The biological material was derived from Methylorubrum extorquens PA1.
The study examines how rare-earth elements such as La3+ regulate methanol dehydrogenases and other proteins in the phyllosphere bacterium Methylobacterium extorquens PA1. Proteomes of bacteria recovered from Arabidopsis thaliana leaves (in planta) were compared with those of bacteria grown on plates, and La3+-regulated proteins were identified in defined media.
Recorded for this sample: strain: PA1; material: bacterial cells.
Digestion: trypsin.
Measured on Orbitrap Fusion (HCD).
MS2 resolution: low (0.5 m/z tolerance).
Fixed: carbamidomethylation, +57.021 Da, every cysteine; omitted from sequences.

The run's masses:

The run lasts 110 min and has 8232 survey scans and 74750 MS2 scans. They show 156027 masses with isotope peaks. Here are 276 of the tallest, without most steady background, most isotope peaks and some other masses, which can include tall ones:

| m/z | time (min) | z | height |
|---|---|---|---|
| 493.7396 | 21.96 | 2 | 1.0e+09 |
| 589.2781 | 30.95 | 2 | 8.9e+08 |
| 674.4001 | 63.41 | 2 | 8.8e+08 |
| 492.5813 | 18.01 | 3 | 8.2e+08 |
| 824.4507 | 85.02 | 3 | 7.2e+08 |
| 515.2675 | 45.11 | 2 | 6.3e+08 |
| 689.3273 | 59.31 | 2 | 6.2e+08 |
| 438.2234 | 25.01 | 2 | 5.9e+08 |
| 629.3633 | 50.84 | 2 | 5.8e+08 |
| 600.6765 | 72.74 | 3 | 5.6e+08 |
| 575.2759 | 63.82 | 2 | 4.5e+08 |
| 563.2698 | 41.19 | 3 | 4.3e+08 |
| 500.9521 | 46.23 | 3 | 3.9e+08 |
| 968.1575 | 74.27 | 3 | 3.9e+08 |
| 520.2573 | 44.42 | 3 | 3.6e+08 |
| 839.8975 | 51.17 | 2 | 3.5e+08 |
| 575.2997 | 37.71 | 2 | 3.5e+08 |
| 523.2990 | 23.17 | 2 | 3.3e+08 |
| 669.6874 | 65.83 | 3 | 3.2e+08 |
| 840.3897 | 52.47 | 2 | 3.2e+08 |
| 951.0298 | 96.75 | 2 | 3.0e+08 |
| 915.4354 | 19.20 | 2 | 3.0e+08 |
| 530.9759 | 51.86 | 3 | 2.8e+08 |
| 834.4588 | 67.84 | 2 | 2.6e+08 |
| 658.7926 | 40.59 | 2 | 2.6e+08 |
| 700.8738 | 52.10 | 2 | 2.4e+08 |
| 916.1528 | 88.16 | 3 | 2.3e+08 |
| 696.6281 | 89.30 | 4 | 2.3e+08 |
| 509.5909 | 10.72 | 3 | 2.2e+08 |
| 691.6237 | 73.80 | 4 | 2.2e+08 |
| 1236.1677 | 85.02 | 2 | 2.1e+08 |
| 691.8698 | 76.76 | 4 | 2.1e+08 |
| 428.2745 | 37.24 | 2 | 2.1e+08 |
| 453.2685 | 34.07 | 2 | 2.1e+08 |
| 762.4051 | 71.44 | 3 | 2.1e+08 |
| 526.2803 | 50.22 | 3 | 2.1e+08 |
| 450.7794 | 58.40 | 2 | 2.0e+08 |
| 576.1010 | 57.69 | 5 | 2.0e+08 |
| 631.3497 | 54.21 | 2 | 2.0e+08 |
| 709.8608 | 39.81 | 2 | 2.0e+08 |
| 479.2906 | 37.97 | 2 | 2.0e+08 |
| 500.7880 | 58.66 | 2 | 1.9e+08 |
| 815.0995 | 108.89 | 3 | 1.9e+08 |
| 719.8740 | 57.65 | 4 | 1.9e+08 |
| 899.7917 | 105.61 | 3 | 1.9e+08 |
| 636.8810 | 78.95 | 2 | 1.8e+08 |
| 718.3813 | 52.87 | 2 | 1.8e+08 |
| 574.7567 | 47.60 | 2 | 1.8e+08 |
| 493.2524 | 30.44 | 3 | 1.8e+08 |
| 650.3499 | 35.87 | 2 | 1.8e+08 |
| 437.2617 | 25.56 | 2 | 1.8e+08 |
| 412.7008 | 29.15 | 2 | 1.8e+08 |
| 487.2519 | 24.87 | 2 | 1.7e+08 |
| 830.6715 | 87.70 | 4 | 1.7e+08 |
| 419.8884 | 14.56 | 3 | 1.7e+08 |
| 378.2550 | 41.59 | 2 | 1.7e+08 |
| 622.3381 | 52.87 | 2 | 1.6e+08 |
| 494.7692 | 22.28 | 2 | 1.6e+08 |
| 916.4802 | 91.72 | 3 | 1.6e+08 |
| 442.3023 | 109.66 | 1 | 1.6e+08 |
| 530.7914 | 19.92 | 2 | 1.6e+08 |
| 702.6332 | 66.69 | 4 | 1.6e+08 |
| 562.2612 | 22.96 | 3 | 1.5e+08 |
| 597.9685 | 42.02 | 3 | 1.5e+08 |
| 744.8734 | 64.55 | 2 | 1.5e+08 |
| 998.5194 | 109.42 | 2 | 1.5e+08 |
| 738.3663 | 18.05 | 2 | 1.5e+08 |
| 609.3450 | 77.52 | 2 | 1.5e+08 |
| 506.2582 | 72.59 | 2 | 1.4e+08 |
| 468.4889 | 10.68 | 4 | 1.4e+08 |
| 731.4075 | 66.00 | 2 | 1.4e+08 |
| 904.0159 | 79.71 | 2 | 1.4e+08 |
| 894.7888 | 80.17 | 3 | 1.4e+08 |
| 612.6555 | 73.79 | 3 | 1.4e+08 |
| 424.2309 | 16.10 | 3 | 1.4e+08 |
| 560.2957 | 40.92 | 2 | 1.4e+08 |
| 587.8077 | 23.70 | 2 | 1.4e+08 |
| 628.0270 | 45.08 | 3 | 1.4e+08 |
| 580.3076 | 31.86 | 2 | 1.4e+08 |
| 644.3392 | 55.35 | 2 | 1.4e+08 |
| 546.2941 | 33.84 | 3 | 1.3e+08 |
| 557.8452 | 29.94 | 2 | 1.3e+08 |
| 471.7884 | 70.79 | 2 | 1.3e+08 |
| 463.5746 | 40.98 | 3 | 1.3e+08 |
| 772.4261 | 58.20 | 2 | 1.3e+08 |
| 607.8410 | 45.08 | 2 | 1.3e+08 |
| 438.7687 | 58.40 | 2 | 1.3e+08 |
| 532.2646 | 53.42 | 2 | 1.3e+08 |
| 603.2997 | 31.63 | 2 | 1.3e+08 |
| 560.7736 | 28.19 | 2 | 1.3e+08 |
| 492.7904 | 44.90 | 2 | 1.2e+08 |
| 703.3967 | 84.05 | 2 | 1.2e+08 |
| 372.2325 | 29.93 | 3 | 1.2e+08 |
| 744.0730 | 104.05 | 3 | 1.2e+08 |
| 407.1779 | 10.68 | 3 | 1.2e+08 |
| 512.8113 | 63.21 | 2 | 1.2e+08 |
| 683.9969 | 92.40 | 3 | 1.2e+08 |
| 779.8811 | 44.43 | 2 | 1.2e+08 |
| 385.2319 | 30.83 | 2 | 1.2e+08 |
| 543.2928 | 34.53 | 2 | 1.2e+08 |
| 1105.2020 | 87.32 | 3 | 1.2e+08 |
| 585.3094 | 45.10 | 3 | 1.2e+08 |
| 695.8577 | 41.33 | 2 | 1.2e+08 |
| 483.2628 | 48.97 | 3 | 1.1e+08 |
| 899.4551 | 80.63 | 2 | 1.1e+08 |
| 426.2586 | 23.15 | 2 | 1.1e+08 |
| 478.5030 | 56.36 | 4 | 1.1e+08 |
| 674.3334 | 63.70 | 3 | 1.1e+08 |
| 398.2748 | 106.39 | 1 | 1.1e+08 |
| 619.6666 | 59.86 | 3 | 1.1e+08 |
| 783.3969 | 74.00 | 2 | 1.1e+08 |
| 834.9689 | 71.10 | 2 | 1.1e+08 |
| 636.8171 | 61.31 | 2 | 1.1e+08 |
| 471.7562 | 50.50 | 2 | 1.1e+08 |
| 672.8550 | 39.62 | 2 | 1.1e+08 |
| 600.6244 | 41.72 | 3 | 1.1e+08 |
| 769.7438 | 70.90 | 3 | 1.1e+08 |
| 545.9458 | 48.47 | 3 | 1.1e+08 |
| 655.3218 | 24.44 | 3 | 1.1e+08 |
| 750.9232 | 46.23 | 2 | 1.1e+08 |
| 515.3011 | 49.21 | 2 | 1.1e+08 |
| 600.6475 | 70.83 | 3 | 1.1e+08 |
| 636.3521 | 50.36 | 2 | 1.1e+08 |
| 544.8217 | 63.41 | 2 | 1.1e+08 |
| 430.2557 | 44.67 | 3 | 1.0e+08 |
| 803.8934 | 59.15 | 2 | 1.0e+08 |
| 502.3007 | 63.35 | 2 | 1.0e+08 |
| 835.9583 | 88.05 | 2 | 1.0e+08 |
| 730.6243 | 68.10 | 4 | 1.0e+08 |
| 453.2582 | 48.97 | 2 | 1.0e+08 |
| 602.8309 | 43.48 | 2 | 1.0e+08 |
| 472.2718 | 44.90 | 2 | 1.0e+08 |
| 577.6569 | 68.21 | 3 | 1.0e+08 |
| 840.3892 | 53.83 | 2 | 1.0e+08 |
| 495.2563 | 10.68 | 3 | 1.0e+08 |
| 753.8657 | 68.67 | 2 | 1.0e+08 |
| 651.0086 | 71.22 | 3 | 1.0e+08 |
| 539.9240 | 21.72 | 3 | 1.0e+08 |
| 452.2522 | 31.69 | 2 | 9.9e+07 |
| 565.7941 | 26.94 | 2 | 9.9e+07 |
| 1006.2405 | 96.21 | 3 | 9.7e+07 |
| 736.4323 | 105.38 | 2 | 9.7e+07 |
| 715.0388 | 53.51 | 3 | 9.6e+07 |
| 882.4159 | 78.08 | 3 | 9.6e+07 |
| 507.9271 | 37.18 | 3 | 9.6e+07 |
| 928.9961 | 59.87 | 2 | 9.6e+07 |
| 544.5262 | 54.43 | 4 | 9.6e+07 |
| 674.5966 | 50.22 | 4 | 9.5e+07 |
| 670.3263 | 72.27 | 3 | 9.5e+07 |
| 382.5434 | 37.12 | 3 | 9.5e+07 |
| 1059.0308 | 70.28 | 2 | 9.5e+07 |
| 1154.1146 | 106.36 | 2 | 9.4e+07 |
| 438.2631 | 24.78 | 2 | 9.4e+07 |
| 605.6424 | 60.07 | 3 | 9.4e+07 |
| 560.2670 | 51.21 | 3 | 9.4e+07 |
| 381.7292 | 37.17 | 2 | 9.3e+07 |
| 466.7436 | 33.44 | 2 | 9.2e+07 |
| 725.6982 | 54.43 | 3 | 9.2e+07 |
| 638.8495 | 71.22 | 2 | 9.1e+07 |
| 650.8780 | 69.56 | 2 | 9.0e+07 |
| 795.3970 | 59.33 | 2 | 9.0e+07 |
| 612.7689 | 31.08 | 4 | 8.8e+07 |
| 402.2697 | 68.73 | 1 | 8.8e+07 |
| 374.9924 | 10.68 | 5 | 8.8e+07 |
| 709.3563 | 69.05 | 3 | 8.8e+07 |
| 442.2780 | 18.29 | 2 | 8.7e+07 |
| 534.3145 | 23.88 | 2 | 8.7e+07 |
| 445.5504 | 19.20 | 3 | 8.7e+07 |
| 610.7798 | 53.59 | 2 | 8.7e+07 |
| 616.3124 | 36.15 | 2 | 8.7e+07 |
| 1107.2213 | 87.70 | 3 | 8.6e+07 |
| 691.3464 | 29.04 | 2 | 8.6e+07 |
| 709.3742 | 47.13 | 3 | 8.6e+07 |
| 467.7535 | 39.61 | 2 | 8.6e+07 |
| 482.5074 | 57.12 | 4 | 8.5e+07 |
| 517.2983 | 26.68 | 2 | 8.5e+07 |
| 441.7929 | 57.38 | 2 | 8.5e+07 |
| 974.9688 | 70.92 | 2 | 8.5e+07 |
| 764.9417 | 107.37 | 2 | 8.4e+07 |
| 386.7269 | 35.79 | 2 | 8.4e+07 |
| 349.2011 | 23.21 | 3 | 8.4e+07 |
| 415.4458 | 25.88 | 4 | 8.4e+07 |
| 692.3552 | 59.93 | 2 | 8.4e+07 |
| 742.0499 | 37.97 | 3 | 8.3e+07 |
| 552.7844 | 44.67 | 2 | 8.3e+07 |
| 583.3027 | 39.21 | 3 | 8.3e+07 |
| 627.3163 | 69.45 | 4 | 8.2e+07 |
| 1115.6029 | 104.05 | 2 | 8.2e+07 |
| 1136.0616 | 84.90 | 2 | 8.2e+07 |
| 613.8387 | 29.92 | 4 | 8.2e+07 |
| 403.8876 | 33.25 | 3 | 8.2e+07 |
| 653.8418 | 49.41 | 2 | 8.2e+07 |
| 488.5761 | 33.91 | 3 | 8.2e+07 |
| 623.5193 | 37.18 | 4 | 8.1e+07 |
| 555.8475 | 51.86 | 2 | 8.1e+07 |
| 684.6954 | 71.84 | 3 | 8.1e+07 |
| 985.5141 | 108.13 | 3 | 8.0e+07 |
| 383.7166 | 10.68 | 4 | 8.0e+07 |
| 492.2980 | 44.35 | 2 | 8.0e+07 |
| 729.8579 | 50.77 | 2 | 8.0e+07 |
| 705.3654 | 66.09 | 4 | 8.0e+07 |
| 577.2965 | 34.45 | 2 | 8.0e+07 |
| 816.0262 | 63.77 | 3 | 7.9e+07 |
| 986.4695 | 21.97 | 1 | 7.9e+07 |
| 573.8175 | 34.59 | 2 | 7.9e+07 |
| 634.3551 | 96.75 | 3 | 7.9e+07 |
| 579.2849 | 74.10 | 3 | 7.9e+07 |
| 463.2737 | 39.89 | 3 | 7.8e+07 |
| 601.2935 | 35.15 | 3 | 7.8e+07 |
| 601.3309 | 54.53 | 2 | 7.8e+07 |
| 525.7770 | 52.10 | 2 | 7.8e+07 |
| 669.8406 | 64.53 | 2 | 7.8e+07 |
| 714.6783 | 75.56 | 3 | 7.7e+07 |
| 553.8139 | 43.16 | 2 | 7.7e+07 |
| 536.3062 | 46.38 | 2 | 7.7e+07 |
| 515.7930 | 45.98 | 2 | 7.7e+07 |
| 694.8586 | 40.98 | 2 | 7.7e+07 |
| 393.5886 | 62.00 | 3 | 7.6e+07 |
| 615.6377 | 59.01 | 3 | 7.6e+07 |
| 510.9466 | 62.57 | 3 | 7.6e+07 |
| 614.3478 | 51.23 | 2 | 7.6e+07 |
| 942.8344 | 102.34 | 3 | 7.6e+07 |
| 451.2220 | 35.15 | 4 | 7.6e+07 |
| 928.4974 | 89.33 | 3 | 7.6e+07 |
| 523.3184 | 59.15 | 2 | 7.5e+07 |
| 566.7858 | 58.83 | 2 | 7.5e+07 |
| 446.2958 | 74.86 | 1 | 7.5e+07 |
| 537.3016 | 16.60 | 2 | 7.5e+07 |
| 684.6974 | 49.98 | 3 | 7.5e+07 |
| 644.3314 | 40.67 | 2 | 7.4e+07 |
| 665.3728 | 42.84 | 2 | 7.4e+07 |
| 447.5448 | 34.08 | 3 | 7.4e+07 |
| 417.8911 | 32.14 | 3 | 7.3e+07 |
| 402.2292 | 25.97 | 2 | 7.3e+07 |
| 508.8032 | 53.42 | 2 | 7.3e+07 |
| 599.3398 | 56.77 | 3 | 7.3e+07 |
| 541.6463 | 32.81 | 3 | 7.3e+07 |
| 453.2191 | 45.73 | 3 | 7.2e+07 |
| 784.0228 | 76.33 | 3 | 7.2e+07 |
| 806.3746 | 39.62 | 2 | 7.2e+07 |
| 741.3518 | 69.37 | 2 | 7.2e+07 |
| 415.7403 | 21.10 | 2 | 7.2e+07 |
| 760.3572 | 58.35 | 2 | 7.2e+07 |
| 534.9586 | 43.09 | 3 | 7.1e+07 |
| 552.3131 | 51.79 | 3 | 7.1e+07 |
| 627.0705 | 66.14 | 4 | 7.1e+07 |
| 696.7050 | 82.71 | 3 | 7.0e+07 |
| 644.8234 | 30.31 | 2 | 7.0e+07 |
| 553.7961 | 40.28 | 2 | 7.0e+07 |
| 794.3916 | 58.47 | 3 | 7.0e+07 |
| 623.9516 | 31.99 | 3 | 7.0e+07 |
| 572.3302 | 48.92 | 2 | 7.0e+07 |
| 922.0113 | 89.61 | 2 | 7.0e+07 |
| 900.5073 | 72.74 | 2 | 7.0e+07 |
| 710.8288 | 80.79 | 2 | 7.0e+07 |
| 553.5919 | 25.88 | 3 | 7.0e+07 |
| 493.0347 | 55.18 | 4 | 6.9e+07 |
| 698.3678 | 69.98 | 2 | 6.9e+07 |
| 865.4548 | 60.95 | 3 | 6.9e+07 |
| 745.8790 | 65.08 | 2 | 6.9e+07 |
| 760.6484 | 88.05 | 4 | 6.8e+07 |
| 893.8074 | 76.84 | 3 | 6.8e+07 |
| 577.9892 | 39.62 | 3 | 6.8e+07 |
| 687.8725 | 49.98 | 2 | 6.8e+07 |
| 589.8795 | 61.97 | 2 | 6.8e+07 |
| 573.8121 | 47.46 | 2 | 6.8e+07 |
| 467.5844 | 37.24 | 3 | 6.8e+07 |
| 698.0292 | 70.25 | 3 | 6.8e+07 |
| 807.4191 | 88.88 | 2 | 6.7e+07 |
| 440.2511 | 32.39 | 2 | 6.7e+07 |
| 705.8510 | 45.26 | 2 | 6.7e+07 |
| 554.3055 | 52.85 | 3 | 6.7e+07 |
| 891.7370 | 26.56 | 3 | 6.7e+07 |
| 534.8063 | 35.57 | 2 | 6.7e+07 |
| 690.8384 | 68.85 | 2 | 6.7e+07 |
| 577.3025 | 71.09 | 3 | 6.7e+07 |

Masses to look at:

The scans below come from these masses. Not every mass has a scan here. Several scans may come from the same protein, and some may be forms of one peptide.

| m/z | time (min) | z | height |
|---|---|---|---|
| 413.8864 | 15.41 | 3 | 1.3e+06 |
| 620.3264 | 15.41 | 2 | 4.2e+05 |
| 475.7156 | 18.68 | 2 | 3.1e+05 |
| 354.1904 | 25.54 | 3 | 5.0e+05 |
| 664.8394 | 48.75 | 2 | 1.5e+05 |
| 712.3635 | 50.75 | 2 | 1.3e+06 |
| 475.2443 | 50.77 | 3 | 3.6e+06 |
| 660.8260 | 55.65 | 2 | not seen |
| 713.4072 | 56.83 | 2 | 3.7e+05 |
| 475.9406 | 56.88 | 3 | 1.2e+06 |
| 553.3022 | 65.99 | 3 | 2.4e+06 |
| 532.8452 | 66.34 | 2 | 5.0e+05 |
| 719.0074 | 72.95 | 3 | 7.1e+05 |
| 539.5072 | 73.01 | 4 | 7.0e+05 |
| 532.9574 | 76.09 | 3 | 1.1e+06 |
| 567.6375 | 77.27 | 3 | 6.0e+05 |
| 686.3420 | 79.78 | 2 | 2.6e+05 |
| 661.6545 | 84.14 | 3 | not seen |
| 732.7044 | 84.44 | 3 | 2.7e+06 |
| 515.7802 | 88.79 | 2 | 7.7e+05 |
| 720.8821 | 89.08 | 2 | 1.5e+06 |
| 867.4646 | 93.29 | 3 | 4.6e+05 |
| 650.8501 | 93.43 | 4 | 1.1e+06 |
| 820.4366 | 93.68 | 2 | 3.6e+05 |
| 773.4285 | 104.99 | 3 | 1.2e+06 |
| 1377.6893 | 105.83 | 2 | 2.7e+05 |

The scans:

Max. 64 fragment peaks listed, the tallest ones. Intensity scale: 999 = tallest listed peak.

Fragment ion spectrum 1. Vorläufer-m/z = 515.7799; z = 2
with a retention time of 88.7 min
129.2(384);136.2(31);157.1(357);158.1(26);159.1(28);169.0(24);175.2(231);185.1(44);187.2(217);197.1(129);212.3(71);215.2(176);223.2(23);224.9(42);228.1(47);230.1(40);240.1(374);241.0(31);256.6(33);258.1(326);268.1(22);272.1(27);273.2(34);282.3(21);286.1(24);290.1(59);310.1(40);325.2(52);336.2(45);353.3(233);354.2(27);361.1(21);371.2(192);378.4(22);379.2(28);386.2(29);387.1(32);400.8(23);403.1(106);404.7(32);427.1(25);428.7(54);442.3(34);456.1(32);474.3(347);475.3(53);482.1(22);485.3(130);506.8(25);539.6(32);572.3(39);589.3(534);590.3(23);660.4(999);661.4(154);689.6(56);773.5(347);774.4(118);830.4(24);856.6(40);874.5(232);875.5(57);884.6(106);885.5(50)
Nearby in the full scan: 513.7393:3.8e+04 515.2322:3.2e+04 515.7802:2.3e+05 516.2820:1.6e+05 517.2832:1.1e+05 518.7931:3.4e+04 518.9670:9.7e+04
Matched peaks: none made
Interpretation: unassigned

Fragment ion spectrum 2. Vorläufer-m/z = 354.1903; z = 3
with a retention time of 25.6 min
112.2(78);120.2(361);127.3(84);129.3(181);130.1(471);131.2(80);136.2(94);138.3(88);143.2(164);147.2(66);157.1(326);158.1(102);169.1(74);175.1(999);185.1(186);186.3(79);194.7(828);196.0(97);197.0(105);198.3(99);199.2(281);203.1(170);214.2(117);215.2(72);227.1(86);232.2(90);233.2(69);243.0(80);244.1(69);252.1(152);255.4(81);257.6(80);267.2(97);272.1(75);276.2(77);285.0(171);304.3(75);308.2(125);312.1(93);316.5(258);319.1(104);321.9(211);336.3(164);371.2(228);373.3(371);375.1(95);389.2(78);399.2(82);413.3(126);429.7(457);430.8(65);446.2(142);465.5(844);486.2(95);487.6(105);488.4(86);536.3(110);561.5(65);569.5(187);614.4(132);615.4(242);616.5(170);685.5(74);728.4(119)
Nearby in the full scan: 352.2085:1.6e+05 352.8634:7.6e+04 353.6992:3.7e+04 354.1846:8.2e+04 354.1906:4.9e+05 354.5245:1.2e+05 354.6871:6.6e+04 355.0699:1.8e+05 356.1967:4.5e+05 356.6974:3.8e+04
Matched peaks: 175.1 y1+ +R; 194.7 y3++ +GR; 373.3 y6++ +IED; 429.7 y7++ +L; 465.5 y8++ +A; 203.1 b2+ +MA; 157.1 y1-H2O+; 185.1 b2-H2O+
Interpretation: MALIEDGRR
Confidence: near certain, 99%
From: Palmitoyl-protein thioesterase ABHD10, mitochondrial (BK022_09840, A0A1S1P821, Methylorubrum extorquens)

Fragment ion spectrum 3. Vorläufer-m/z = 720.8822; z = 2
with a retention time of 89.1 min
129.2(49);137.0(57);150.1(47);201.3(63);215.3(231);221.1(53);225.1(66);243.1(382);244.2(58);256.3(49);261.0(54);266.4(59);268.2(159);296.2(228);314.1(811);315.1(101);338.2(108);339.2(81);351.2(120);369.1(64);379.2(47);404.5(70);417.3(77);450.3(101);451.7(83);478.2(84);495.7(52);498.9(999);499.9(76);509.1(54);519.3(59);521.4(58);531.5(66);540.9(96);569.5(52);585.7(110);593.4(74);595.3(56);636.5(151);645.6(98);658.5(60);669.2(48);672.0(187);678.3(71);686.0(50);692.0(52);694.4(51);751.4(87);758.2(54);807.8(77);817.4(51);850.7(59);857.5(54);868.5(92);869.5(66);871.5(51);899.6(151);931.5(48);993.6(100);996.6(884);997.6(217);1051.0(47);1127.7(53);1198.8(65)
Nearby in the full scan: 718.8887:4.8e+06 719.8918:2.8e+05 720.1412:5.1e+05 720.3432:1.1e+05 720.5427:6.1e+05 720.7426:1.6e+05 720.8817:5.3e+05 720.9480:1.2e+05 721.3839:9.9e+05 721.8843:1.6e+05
Matched peaks: 519.3 y4+; 899.6 y8+; 450.3 y8++; 996.6 y9+ +P; 498.9 y9++; 1127.7 y10+ +M; 1198.8 y11+ +A; 243.1 b2+ +EL; 314.1 b3+ +A; 129.2 y1-H2O+; 201.3 y2-NH3+; 225.1 b2-H2O+; 296.2 b3-H2O+; 215.3 a2+; 417.3 a4+; 997.6 y9+ M+1
Interpretation: ELAMPPALVDWAK
Confidence: near certain, 99%
From: Ornithine carbamoyltransferase (argF, A0AAX3WCY3, Methylorubrum extorquens)

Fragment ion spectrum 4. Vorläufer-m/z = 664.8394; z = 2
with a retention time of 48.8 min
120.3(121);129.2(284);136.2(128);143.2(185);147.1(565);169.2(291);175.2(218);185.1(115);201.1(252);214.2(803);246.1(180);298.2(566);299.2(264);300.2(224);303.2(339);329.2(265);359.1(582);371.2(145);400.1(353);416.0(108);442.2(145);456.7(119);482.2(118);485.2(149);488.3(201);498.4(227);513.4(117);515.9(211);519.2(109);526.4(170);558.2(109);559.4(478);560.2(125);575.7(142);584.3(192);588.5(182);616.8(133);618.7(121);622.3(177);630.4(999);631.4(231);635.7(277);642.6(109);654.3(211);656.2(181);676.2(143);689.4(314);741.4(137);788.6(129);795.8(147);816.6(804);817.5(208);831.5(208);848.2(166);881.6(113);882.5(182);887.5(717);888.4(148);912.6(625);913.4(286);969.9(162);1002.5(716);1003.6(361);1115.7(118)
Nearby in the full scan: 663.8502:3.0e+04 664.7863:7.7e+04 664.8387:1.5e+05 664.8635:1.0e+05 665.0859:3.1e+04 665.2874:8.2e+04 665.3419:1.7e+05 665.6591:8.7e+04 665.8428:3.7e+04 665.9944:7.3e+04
Matched peaks: 175.2 y1+ +R; 246.1 y2+ +A; 488.3 y4+ +QN; 559.4 y5+ +A; 630.4 y6+ +A; 816.6 y7+ +W; 887.5 y8+ +A; 1002.5 y9+ +D; 1115.7 y10+ +L; 143.2 b2+ +AA; 214.2 b3+ +A; 442.2 b5+ +LD; 513.4 b6+ +A; 656.2 parent-H2O++; 560.2 y5+ M+1; 631.4 y6+ M+1; 817.5 y7+ M+1; 888.4 y8+ M+1; 1003.6 y9+ M+1
Interpretation: AAALDAWAAQNAR
Confidence: near certain, 99%
From: Palmitoyl-protein thioesterase ABHD10, mitochondrial (BK022_09840, A0A1S1P821, Methylorubrum extorquens)

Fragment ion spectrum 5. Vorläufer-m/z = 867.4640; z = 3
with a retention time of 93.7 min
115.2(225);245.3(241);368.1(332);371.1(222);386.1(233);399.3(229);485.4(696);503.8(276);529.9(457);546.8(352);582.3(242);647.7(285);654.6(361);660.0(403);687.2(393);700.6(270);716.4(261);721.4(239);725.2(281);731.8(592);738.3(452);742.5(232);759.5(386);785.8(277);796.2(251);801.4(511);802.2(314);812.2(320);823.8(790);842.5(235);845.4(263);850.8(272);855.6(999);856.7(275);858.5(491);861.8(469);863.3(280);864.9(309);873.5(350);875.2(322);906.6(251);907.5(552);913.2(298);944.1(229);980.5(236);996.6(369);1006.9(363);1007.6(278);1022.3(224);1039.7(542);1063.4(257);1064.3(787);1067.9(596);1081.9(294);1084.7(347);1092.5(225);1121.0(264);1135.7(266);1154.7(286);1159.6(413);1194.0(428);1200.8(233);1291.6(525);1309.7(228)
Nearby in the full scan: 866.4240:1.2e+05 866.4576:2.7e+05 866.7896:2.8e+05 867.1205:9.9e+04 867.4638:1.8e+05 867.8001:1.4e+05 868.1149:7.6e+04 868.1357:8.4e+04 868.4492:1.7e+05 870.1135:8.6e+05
Matched peaks: 855.6 y8+; 1154.7 y11+ +AEV; 1067.9 y20++; 1194.0 y22++ +DH; 996.6 b9+; 1309.7 b12+ +LAE; 759.5 b14++ +HA; 823.8 b15++ +E; 873.5 b16++ +V; 1121.0 b21++; 913.2 b17-H2O++; 861.8 parent-H2O+++; 856.7 y8+ M+1
Interpretation: TLDHGLVMELAEHAEVPVINALTK
Confidence: near certain, 99%
From: Ornithine carbamoyltransferase (argF, A0AAX3WCY3, Methylorubrum extorquens)

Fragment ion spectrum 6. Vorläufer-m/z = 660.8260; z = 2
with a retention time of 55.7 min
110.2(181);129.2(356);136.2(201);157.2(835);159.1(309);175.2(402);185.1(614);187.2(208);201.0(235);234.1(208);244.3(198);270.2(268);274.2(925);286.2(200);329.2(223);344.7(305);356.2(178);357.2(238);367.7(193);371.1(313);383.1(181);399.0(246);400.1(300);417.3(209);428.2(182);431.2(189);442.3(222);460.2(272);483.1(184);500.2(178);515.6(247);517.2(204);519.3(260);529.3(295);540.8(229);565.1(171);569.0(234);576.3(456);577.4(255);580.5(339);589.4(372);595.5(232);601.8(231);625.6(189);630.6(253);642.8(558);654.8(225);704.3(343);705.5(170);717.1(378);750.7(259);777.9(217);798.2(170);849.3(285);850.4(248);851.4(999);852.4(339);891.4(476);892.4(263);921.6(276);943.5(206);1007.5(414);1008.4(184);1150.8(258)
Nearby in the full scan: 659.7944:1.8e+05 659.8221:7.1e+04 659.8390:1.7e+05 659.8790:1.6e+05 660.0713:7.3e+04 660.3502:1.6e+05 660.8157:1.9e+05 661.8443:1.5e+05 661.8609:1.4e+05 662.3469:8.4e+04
Matched peaks: 175.2 y1+ +R; 274.2 y2+ +V; 460.2 y4+ +AD; 589.4 y5+ +E; 704.3 y6+ +D; 851.4 y7+ +F; 1007.5 y9+ +GV; 569.0 y10++ +E; 185.1 b2+ +LA; 371.1 b4+ +EG; 157.2 a2+; 286.2 a3+; 442.3 a5+ or y4-H2O+; 852.4 y7+ M+1; 1008.4 y9+ M+1
Interpretation: LAEGVFDEADVR
Confidence: near certain, 99%
From: Alpha/beta hydrolase (KEC54_12240, A0AAX3WP16, Methylorubrum extorquens)

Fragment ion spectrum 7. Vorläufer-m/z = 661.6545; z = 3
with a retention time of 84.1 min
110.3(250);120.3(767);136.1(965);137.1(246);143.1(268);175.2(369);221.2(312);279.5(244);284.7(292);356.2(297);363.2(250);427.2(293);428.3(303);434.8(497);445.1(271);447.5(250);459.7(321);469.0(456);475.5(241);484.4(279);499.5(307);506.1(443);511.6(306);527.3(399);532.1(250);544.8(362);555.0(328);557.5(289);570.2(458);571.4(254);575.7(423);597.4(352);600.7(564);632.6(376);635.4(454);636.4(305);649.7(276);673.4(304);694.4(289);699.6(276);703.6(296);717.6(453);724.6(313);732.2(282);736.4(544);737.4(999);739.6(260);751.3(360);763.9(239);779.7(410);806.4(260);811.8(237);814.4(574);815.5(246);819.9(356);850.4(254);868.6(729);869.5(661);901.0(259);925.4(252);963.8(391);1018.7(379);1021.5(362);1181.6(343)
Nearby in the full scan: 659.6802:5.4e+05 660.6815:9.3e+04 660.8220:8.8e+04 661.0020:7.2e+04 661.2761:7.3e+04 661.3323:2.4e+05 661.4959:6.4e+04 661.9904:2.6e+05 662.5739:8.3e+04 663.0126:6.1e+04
Matched peaks: 175.2 y1+ +R; 635.4 y5+; 736.4 y6+ +T; 963.8 y16++; 1021.5 b9+; 511.6 b9++; 739.6 b13++; 136.1 Imm-Y
Interpretation: GRLEDTYDALITEMEAR
Confidence: very likely, 95%
From: Glycosyltransferase family 2 protein (KEC54_23610, A0AAX3WEN4, Methylorubrum extorquens)

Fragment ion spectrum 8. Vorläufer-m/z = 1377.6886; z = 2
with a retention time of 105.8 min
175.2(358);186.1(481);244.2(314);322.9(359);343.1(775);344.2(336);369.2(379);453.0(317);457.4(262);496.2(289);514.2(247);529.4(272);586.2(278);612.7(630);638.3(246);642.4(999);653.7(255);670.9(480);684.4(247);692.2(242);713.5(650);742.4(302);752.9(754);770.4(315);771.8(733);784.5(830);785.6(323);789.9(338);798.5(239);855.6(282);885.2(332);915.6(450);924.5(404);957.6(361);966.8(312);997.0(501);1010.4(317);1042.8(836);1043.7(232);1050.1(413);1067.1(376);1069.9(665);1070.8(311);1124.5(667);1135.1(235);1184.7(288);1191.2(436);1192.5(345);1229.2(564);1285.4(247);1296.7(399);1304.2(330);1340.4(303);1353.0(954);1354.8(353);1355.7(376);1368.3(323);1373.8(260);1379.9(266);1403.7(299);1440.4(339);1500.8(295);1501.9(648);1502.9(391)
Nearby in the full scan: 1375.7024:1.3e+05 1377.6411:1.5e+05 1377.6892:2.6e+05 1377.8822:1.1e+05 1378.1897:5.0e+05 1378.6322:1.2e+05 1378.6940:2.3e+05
Matched peaks: none made
Interpretation: not identified

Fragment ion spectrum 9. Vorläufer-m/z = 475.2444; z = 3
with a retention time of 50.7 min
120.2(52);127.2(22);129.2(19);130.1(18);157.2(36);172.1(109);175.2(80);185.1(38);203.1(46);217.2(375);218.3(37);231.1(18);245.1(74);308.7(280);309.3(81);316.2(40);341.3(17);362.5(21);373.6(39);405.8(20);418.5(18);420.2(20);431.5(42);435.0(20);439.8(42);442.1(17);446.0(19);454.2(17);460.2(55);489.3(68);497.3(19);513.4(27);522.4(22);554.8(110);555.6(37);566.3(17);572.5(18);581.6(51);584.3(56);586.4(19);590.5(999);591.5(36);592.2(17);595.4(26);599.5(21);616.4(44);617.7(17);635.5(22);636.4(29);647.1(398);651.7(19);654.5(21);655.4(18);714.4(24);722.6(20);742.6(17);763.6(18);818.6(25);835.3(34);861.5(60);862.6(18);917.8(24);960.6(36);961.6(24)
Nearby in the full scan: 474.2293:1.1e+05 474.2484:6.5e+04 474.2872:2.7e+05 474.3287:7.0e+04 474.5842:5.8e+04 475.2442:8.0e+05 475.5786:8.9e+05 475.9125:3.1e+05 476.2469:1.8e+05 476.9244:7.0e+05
Matched peaks: 175.2 y1+ +R; 460.2 y4+ +PST; 308.7 y5++ +R; 439.8 y7++ +FD; 489.3 y8++ +V; 554.8 y9++ +M; 590.5 y10++ +A; 647.1 y11++ +L; 245.1 b2+ +ML; 316.2 b3+ +A; 157.2 y1-H2O+; 714.4 y6-NH3+; 217.2 a2+; 120.2 Imm-F
Interpretation: MLAMVFDRPSTR
Confidence: near certain, 99%
From: Ornithine carbamoyltransferase (argF, A0AAX3WCY3, Methylorubrum extorquens)

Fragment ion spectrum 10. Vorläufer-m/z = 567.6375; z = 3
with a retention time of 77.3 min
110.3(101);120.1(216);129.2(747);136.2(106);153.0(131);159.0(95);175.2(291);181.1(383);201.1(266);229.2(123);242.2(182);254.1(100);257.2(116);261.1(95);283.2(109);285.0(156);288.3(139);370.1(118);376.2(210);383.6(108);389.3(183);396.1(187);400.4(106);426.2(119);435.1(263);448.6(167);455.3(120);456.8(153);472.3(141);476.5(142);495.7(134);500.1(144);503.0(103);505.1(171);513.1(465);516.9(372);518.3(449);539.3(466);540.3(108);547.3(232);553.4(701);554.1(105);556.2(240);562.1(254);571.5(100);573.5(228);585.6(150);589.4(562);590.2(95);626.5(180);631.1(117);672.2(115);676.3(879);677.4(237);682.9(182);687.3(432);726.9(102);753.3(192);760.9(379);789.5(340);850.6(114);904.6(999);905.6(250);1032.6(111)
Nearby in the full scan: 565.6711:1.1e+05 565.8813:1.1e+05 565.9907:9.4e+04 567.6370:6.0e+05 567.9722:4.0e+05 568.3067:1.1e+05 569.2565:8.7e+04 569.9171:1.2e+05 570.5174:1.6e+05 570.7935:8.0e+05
Matched peaks: 175.2 y1+ +R; 288.3 y2+ +L; 389.3 y3+ +T; 518.3 y4+ +E; 589.4 y5+ +A; 676.3 y6+ +S; 789.5 y7+ +L; 904.6 y8+ +D; 1032.6 y9+ +K; 516.9 y9++; 573.5 y10++ +L; 631.1 y11++ +D; 687.3 y12++ +L; 760.9 y13++ +F; 181.1 b1+ +(carb)-H; 456.8 b7++; 513.1 b8++ +L; 110.3 Imm-H; 120.1 Imm-F; 590.2 y5+ M+1; 677.4 y6+ M+1; 905.6 y8+ M+1
Interpretation: (carb)-HFLDLKDLSAETLR
Confidence: likely, 80%
Other candidates: HFLDLK(carb)DLSAETLR, long shot, 5%; none of these, long shot, 15%
Too few site-determining ions to place the modification firmly.
From: Ornithine carbamoyltransferase (argF, A0AAX3WCY3, Methylorubrum extorquens)

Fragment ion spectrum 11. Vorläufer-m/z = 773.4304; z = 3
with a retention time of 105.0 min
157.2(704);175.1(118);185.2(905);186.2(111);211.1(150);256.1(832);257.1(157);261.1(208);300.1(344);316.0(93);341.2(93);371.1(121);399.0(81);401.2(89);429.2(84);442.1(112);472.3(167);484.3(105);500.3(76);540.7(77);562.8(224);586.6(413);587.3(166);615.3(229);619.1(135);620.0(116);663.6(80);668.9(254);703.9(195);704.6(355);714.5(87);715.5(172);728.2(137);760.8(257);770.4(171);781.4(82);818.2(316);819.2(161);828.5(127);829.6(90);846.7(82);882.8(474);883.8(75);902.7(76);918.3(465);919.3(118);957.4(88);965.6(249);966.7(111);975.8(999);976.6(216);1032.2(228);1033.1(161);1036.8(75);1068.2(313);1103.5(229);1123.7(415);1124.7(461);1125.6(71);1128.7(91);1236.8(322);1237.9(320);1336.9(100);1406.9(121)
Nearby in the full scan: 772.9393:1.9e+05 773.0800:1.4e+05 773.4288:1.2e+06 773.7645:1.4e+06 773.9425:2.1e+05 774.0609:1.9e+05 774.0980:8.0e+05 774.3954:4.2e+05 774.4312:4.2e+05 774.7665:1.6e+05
Matched peaks: 175.1 y1+ +R; 401.2 y3+ +IL; 472.3 y4+ +A; 587.3 y5+ +D; 715.5 y6+ +Q; 828.5 y7+ +L; 965.6 y8+ +H; 1036.8 y9+ +A; 1123.7 y10+ +S; 1236.8 y11+ +I; 619.1 y11++; 1406.9 y13+ +AV; 703.9 y13++; 760.8 y14++ +L; 818.2 y15++ +D; 882.8 y16++ +E; 918.3 y17++ +A; 975.8 y18++ +D; 1032.2 y19++ +L; 1103.5 y21++ +AA; 185.2 b2+ +LA; 256.1 b3+ +A; 484.3 b5+ +LD; 781.4 b8-H2O+; 157.2 a2+ or y1-H2O+; 966.7 y8+ M+1
Interpretation: LAALDAEDLAVISAHLQDAILR
Confidence: near certain, 99%
From: DUF2948 family protein (BK022_14920, A0A1S1P4K1, Methylorubrum extorquens)

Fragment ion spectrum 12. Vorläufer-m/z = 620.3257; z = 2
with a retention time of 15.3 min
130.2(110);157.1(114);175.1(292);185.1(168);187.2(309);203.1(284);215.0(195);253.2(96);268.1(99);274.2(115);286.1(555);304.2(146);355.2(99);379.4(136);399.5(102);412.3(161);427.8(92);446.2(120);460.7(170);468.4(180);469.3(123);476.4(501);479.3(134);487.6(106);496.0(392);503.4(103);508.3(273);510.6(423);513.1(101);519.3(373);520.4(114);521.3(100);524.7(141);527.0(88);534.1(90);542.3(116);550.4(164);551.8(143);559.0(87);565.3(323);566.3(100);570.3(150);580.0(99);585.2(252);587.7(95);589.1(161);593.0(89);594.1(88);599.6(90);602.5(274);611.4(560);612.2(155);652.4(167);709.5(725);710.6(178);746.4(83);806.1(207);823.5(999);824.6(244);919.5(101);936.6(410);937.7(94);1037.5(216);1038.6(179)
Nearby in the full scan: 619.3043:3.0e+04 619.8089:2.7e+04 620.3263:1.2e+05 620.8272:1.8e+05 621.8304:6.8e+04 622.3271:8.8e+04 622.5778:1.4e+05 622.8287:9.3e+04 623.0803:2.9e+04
Matched peaks: 274.2 y2+ +VR; 508.3 y4+ +PH; 565.3 y5+ +G; 652.4 y6+ +S; 709.5 y7+ +G; 355.2 y7++; 823.5 y8+ +N; 412.3 y8++; 936.6 y9+ +L; 1037.5 y10+ +T; 519.3 y10++; 203.1 b2+ +TT; 304.2 b3+ +T; 157.1 y1-H2O+; 919.5 y9-NH3+; 185.1 b2-H2O+; 286.1 b3-H2O+; 570.3 b6-H2O+; 175.1 y1+ or a2+; 611.4 parent-H2O++; 566.3 y5+ M+1; 710.6 y7+ M+1; 824.6 y8+ M+1; 937.7 y9+ M+1; 1038.6 y10+ M+1
Interpretation: TTTLNGSGPHVR
Confidence: near certain, 99%
From: Ornithine carbamoyltransferase (argF, A0AAX3WCY3, Methylorubrum extorquens)

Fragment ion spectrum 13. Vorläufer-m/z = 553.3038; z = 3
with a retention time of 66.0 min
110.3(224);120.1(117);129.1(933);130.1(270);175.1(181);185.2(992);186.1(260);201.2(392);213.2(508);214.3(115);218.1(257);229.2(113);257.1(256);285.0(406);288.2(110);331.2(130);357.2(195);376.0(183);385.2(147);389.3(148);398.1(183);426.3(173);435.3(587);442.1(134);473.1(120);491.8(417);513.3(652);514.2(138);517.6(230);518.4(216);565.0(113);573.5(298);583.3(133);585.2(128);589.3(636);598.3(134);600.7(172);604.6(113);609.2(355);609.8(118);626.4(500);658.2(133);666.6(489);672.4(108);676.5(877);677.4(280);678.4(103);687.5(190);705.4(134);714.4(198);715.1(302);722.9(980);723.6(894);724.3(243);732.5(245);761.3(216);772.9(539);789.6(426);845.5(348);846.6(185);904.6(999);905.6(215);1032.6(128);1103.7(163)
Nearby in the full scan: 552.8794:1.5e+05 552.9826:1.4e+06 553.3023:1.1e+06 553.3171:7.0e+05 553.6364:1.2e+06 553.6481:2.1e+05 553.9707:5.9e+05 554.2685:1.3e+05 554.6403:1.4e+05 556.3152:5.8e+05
Matched peaks: 175.1 y1+ +R; 288.2 y2+ +L; 389.3 y3+ +T; 589.3 y5+ +AE; 676.5 y6+ +S; 789.6 y7+ +L; 904.6 y8+ +D; 1032.6 y9+ +K; 573.5 y10++ +L; 687.5 y12++ +LD; 761.3 y13++ +F; 285.0 b2+ +HF; 513.3 b4+ +LD; 626.4 b5+ +L; 435.3 b7++ +KD; 491.8 b8++ +L; 426.3 b7-H2O++; 257.1 a2+ or b4++; 120.1 Imm-F; 514.2 b4+ M+1; 677.4 y6+ M+1; 905.6 y8+ M+1
Interpretation: HFLDLKDLSAETLR
Confidence: near certain, 99%
From: Ornithine carbamoyltransferase (argF, A0AAX3WCY3, Methylorubrum extorquens)

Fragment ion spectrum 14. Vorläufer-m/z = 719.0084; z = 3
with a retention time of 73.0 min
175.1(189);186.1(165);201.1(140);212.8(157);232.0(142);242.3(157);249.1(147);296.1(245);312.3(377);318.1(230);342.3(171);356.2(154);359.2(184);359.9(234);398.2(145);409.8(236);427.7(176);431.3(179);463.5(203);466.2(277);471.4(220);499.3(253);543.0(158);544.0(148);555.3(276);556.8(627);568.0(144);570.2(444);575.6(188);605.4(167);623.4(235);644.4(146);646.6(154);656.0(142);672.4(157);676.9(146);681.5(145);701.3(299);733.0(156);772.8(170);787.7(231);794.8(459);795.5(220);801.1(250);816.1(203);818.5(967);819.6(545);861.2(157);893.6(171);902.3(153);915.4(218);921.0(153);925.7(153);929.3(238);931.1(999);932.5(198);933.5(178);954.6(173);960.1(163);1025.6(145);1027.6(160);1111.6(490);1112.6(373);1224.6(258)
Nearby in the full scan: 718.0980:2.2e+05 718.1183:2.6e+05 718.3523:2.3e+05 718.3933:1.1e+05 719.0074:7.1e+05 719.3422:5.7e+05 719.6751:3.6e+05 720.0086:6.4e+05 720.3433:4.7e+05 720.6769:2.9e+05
Matched peaks: 175.1 y1+ +R; 312.3 y2+ +H; 570.2 y4+ +EE; 818.5 y6+ +TF; 409.8 y6++; 296.1 b3+ +ASH; 463.5 b8++; 1111.6 b10+ +AD; 1224.6 b11+ +L; 1027.6 y8-NH3+; 681.5 y11++ or b6+; 819.6 y6+ M+1; 1112.6 b10+ M+1
Interpretation: ASHPCQIMADLLTFEEHR
Confidence: near certain, 99%
From: Ornithine carbamoyltransferase (argF, A0AAX3WCY3, Methylorubrum extorquens)

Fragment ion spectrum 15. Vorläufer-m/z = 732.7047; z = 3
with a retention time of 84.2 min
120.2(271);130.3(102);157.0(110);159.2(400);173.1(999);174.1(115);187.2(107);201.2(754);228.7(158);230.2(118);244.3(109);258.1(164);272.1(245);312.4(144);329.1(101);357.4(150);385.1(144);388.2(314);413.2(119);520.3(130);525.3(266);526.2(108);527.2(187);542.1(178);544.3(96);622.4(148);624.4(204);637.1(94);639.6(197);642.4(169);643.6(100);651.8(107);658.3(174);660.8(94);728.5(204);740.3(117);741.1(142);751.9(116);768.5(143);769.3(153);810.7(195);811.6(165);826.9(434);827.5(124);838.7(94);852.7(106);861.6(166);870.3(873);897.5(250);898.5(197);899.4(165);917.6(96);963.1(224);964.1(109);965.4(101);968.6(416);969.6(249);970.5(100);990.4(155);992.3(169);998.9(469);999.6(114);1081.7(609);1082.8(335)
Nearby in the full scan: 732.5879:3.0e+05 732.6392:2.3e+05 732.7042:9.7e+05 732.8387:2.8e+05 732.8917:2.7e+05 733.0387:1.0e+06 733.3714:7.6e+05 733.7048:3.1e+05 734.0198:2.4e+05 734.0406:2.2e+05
Matched peaks: 388.2 y4+; 525.3 y5+ +H; 624.4 y6+ +V; 897.5 y8+ +SW; 968.6 y9+ +A; 1081.7 y10+ +L; 826.9 y16++; 870.3 y17++ +S; 963.1 y18++ +W; 998.9 y19++ +A; 201.2 b2+ +TV; 272.1 b3+ +A; 827.5 b16-H2O++; 173.1 a2+; 244.3 a3+; 159.2 Imm-W; 526.2 y5+ M+1; 969.6 y9+ M+1; 1082.8 y10+ M+1
Interpretation: TVAWSGDANNVLASWVHAAAR
Confidence: near certain, 99%
From: Ornithine carbamoyltransferase (argF, A0AAX3WCY3, Methylorubrum extorquens)

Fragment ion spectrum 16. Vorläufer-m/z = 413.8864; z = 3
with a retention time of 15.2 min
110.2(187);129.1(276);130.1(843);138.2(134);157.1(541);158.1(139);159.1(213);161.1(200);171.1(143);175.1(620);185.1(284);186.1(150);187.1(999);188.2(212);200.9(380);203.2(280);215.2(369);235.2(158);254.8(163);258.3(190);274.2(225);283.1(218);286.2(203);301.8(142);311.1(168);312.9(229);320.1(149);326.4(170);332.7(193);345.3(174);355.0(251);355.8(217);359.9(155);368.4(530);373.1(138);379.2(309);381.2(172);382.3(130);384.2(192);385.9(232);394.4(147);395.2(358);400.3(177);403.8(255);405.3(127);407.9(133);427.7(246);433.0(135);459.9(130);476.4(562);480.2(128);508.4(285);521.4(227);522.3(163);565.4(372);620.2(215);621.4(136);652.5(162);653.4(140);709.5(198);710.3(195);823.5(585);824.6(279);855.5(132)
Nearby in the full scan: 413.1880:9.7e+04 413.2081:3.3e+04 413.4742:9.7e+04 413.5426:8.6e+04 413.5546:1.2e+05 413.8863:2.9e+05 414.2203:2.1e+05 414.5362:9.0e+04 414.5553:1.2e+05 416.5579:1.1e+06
The same neutral mass as scan 12, at another charge and at about the same time. Recurring here: scan 12's b2+, y2+, y4+, y5+, y6+, y7+ and y8+.
Matched peaks: 175.1 y1+ +R; 274.2 y2+ +V; 508.4 y4+ +PH; 565.4 y5+ +G; 652.5 y6+ +S; 709.5 y7+ +G; 823.5 y8+ +N; 203.2 b2+ +TT; 157.1 y1-H2O+; 110.2 Imm-H; 824.6 y8+ M+1
Interpretation: TTTLNGSGPHVR
Confidence: near certain, 99%
From: Ornithine carbamoyltransferase (argF, A0AAX3WCY3, Methylorubrum extorquens)

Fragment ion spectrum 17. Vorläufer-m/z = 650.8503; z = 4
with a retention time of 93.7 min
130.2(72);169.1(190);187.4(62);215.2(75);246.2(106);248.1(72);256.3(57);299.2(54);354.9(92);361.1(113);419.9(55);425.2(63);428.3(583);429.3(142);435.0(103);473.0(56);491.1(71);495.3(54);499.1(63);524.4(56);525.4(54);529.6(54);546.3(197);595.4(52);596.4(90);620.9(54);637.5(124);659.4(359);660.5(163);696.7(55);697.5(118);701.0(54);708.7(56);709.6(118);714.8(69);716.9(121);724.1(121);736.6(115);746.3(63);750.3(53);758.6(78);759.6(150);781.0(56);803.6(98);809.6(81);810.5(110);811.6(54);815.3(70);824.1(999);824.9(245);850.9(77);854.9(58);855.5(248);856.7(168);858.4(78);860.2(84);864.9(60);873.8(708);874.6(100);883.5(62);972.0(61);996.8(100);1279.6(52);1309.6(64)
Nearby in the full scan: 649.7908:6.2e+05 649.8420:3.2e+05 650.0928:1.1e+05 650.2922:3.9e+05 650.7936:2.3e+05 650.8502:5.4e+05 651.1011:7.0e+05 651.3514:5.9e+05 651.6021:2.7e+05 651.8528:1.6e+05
The same neutral mass as scan 5, in a different charge state and at about the same time. The peaks in common include that scan's b12+, b14++, b15++, b16++ and y8+.
Matched peaks: 248.1 y2+ +TK; 361.1 y3+ +L; 546.3 y5+ +NA; 659.4 y6+ +I; 758.6 y7+ +V; 855.5 y8+ +P; 428.3 y8++; 746.3 y14++; 215.2 b2+ +TL; 524.4 b5+ +DHG; 736.6 b7+ +LV; 1309.6 b12+; 724.1 b13++ +H; 759.6 b14++ +A; 824.1 b15++ +E; 873.8 b16++ +V; 714.8 b13-H2O++; 637.5 b6+ or y12-H2O++; 660.5 y6+ M+1; 856.7 y8+ M+1
Interpretation: TLDHGLVMELAEHAEVPVINALTK
Confidence: near certain, 99%
From: Ornithine carbamoyltransferase (argF, A0AAX3WCY3, Methylorubrum extorquens)

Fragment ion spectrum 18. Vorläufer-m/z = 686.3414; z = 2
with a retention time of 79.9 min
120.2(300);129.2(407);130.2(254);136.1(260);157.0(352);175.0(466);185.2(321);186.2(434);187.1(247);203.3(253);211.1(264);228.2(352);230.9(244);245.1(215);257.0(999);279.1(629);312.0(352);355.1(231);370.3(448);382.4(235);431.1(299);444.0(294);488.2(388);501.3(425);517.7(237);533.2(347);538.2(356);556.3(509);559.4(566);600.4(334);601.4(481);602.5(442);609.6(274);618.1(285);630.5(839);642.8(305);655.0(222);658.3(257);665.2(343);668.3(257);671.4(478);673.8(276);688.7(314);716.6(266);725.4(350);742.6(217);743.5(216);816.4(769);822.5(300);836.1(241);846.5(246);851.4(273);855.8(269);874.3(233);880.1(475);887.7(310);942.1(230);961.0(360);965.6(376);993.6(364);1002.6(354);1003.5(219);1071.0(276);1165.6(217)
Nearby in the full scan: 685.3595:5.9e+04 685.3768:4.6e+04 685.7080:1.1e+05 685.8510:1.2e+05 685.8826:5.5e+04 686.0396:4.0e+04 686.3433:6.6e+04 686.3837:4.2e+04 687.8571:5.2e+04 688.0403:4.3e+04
Against scan 4, this peptide measures about 43.00 Da heavier. Recurring here: that scan's y1+, y4+, y5+, y6+, y7+, y8+ and y9+. Shifted by that mass: that scan's b2+ to 186.2, b3+ to 257.0, b6+ to 556.3.
Matched peaks: 175.0 y1+ +R; 488.2 y4+ +QNA; 559.4 y5+ +A; 630.5 y6+ +A; 816.4 y7+ +W; 887.7 y8+ +A; 1002.6 y9+ +D; 186.2 b2+ +(carb)-AA; 257.0 b3+ +A; 370.3 b4+ +L; 556.3 b6+ +DA; 742.6 b7+ +W; 228.2 y2-H2O+; 1003.5 y9+ M+1
Interpretation: (carb)-AAALDAWAAQNAR
Confidence: very likely, 85%
Other candidates: none of these, long shot, 15%
From: Palmitoyl-protein thioesterase ABHD10, mitochondrial (BK022_09840, A0A1S1P821, Methylorubrum extorquens)

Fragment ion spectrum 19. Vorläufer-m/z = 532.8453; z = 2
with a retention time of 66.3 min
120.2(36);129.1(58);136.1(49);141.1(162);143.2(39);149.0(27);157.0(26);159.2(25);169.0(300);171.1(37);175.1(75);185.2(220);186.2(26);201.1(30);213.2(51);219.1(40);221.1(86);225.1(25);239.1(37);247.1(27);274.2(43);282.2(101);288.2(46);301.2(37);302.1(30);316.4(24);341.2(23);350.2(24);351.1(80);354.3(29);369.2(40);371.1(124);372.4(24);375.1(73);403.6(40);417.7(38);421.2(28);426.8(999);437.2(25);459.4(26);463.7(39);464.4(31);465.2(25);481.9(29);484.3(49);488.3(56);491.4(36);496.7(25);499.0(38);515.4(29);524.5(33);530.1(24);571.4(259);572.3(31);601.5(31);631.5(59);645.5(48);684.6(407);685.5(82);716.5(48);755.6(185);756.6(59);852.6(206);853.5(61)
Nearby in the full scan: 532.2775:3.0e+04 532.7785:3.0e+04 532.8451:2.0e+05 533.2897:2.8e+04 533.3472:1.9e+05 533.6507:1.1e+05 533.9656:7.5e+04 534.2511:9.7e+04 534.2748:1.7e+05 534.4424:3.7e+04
Matched peaks: 175.1 y1+ +R; 274.2 y2+ +V; 371.1 y3+ +P; 484.3 y4+ +I; 571.4 y5+ +S; 684.6 y6+ +L; 755.6 y7+ +A; 852.6 y8+ +P; 426.8 y8++; 213.2 b2+ +LV; 354.3 y3-NH3+; 185.2 a2+; 282.2 a3+; 572.3 y5+ M+1; 685.5 y6+ M+1; 756.6 y7+ M+1; 853.5 y8+ M+1
Interpretation: LVPALSIPVR
Confidence: near certain, 99%
From: Glycosyltransferase family 2 protein (KEC54_23610, A0AAX3WEN4, Methylorubrum extorquens)

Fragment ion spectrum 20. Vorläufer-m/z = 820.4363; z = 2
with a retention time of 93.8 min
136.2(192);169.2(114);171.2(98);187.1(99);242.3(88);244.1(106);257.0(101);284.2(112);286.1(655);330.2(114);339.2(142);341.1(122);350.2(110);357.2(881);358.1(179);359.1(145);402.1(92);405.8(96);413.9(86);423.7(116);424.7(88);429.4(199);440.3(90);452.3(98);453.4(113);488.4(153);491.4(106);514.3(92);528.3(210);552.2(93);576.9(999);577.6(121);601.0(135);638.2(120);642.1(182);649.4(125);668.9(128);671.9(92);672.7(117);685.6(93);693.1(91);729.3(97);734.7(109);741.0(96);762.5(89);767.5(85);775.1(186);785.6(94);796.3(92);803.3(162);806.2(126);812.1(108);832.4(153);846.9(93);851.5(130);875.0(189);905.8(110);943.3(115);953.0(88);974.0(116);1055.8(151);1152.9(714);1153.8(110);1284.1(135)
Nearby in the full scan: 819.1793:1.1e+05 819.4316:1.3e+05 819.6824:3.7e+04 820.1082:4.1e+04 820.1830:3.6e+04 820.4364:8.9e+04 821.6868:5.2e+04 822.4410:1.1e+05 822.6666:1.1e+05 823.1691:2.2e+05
Matched peaks: 1055.8 y9+; 1152.9 y10+ +P; 576.9 y10++; 734.7 y13++ +LAM; 286.1 b2+ +(carb)-EL; 357.2 b3+ +A; 488.4 b4+ +M; 339.2 b3-H2O+; 358.1 b3+ M+1; 1153.8 y10+ M+1
Interpretation: (carb)-ELAMPPALVDWAKR
Confidence: long shot, 30%
Other candidates: none of these, likely, 70%
From: Ornithine carbamoyltransferase (argF, A0AAX3WCY3, Methylorubrum extorquens), if the peptide is right

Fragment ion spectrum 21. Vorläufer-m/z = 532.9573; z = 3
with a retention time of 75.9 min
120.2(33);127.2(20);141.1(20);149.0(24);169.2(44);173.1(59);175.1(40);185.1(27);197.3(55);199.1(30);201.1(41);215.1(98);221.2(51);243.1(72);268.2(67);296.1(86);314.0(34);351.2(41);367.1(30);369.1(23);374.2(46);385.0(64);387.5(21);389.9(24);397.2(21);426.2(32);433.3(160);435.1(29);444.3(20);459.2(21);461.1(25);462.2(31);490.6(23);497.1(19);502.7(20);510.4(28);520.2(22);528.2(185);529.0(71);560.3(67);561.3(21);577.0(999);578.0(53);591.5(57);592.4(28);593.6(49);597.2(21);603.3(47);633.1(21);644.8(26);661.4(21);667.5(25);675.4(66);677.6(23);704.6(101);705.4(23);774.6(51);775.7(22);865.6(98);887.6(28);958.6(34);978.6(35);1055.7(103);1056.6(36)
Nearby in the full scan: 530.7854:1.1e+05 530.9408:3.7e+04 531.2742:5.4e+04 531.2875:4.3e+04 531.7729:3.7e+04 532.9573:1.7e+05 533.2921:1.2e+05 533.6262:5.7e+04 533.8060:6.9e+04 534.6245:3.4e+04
Compared with scan 3, the neutral mass is about 156.10 Da heavier. Shared peaks include scan 3's b2+. Moved by the same mass, divided by the ion's charge: scan 3's y4+ to 675.4 (y5+ here), y8+ to 1055.7 (y9+ here), y8++ to 528.2 (y9++ here), y9++ to 577.0 (y10++ here).
Matched peaks: 175.1 y1+ +R; 374.2 y3+ +AK; 560.3 y4+ +W; 675.4 y5+ +D; 887.6 y7+ +LV; 444.3 y7++; 958.6 y8+ +A; 1055.7 y9+ +P; 528.2 y9++; 577.0 y10++ +P; 243.1 b2+ +EL; 296.1 b3-H2O+; 215.1 a2+; 561.3 y4+ M+1; 1056.6 y9+ M+1
Interpretation: ELAMPPALVDWAKR
Confidence: near certain, 99%
From: Ornithine carbamoyltransferase (argF, A0AAX3WCY3, Methylorubrum extorquens)

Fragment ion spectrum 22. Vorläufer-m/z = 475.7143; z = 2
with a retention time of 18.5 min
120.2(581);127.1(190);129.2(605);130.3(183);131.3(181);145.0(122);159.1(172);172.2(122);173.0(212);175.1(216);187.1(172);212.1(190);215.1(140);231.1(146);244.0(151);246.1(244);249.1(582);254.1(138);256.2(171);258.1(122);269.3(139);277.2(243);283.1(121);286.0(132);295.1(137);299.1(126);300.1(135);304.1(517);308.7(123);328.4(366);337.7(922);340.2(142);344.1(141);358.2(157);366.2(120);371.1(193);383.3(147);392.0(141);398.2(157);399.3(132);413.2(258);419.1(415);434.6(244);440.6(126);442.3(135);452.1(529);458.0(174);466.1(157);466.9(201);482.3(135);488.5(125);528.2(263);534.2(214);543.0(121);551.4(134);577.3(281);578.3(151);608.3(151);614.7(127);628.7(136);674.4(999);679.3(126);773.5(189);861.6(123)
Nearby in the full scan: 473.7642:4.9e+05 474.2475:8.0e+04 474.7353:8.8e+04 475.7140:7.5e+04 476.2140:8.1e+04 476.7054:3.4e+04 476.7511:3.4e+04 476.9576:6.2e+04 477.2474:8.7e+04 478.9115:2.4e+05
Matched peaks: 175.1 y1+ +R; 304.1 y2+ +E; 419.1 y3+ +D; 577.3 y5+ +GT; 674.4 y6+ +P; 337.7 y6++; 277.2 b2+ +FE; 413.2 b4-H2O+; 249.1 a2+; 466.9 parent-H2O++
Interpretation: FEPGTDER
Confidence: likely, 75%
Other candidates: none of these, long shot, 25%
From: Alpha/beta hydrolase (KEC54_12240, A0AAX3WP16, Methylorubrum extorquens), if the peptide is right

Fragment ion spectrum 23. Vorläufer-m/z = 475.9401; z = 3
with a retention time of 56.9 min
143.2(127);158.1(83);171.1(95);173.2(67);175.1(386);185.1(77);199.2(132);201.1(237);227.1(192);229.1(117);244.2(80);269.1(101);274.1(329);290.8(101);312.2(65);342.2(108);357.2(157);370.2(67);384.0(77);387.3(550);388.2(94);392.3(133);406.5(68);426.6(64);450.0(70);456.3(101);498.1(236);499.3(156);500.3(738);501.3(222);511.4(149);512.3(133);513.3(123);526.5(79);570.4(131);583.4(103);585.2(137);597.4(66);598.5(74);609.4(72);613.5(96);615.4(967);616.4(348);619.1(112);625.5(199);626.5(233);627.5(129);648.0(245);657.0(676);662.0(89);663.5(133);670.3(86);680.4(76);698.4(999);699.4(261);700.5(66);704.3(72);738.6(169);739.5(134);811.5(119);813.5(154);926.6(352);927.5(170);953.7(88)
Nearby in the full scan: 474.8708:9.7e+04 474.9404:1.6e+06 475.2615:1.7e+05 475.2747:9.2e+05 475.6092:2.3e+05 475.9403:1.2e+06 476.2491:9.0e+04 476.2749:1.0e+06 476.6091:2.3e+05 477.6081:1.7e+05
Matched peaks: 175.1 y1+ +R; 274.1 y2+ +V; 387.3 y3+ +L; 500.3 y4+ +L; 615.4 y5+ +D; 613.5 y10++; 657.0 y11++ +S; 201.1 b2+ +LS; 357.2 b3+ +R; 583.4 b5+ +PE; 698.4 b6+ +D; 811.5 b7+ +I; 406.5 b7++; 926.6 b8+ +D; 626.5 b11++ +LLV; 158.1 y1-NH3+; 370.2 y3-NH3+; 597.4 y5-H2O+; 598.5 y5-NH3+; 526.5 y9-H2O++; 680.4 b6-H2O+; 511.4 b9-H2O++; 173.2 a2+; 388.2 y3+ M+1; 501.3 y4+ M+1; 616.4 y5+ M+1; 699.4 b6+ M+1; 927.5 b8+ M+1
Interpretation: LSRPEDIDLLVR
Confidence: near certain, 99%
From: Palmitoyl-protein thioesterase ABHD10, mitochondrial (BK022_09840, A0A1S1P821, Methylorubrum extorquens)

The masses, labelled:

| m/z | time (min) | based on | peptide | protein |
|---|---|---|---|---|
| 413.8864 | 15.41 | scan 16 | TTTLNGSGPHVR | argF |
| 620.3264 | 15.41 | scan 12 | TTTLNGSGPHVR | argF |
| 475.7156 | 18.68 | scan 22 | FEPGTDER (uncertain) | Alpha/beta hydrolase (A0AAX3WP16), if the peptide is right |
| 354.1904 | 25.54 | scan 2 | MALIEDGRR | Palmitoyl-protein thioesterase ABHD10, mitochondrial (A0A1S1P821) |
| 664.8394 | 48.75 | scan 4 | AAALDAWAAQNAR | Palmitoyl-protein thioesterase ABHD10, mitochondrial (A0A1S1P821) |
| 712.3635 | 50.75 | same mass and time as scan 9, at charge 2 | MLAMVFDRPSTR | argF |
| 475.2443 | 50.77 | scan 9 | MLAMVFDRPSTR | argF |
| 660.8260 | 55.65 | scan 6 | LAEGVFDEADVR | Alpha/beta hydrolase (A0AAX3WP16) |
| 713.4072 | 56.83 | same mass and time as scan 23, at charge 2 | LSRPEDIDLLVR | Palmitoyl-protein thioesterase ABHD10, mitochondrial (A0A1S1P821) |
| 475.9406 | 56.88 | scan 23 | LSRPEDIDLLVR | Palmitoyl-protein thioesterase ABHD10, mitochondrial (A0A1S1P821) |
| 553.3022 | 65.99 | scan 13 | HFLDLKDLSAETLR | argF |
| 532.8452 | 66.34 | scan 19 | LVPALSIPVR | Glycosyltransferase family 2 protein (A0AAX3WEN4) |
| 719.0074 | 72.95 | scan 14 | ASHPCQIMADLLTFEEHR | argF |
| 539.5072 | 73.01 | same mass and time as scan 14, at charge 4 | ASHPCQIMADLLTFEEHR | argF |
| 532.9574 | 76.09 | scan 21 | ELAMPPALVDWAKR | argF |
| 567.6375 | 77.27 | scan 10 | (carb)-HFLDLKDLSAETLR (site uncertain) | argF |
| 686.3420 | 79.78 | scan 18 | (carb)-AAALDAWAAQNAR | Palmitoyl-protein thioesterase ABHD10, mitochondrial (A0A1S1P821) |
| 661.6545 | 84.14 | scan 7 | GRLEDTYDALITEMEAR | Glycosyltransferase family 2 protein (A0AAX3WEN4) |
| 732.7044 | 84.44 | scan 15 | TVAWSGDANNVLASWVHAAAR | argF |
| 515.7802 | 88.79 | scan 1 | no label | - |
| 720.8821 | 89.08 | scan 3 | ELAMPPALVDWAK | argF |
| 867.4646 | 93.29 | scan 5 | TLDHGLVMELAEHAEVPVINALTK | argF |
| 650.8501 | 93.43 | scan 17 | TLDHGLVMELAEHAEVPVINALTK | argF |
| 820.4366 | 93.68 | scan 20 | (carb)-ELAMPPALVDWAKR (only a guess) | argF, if the peptide is right |
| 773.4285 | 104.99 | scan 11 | LAALDAEDLAVISAHLQDAILR | DUF2948 family protein (A0A1S1P4K1) |
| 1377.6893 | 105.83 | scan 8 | no label | - |

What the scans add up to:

- Scans 2, 4, 18 and 23: 3 peptides of Palmitoyl-protein thioesterase ABHD10, mitochondrial (BK022_09840, A0A1S1P821, Methylorubrum extorquens). These scans cover residues 53-65, 182-190 and 244-255 of its 261 residues.
- Scans 3, 5, 9, 10, 12, 13, 14, 15, 16, 17 and 21: 8 peptides of Ornithine carbamoyltransferase (argF, A0AAX3WCY3, Methylorubrum extorquens). These scans cover residues 2-27, 55-66, 116-157, 164-184 and 196-209 of its 316 residues. Scan 20 may belong here too.
- Scans 7 and 19: 2 peptides of Glycosyltransferase family 2 protein (KEC54_23610, A0AAX3WEN4, Methylorubrum extorquens). These scans cover residues 64-73 and 161-177 of its 386 residues.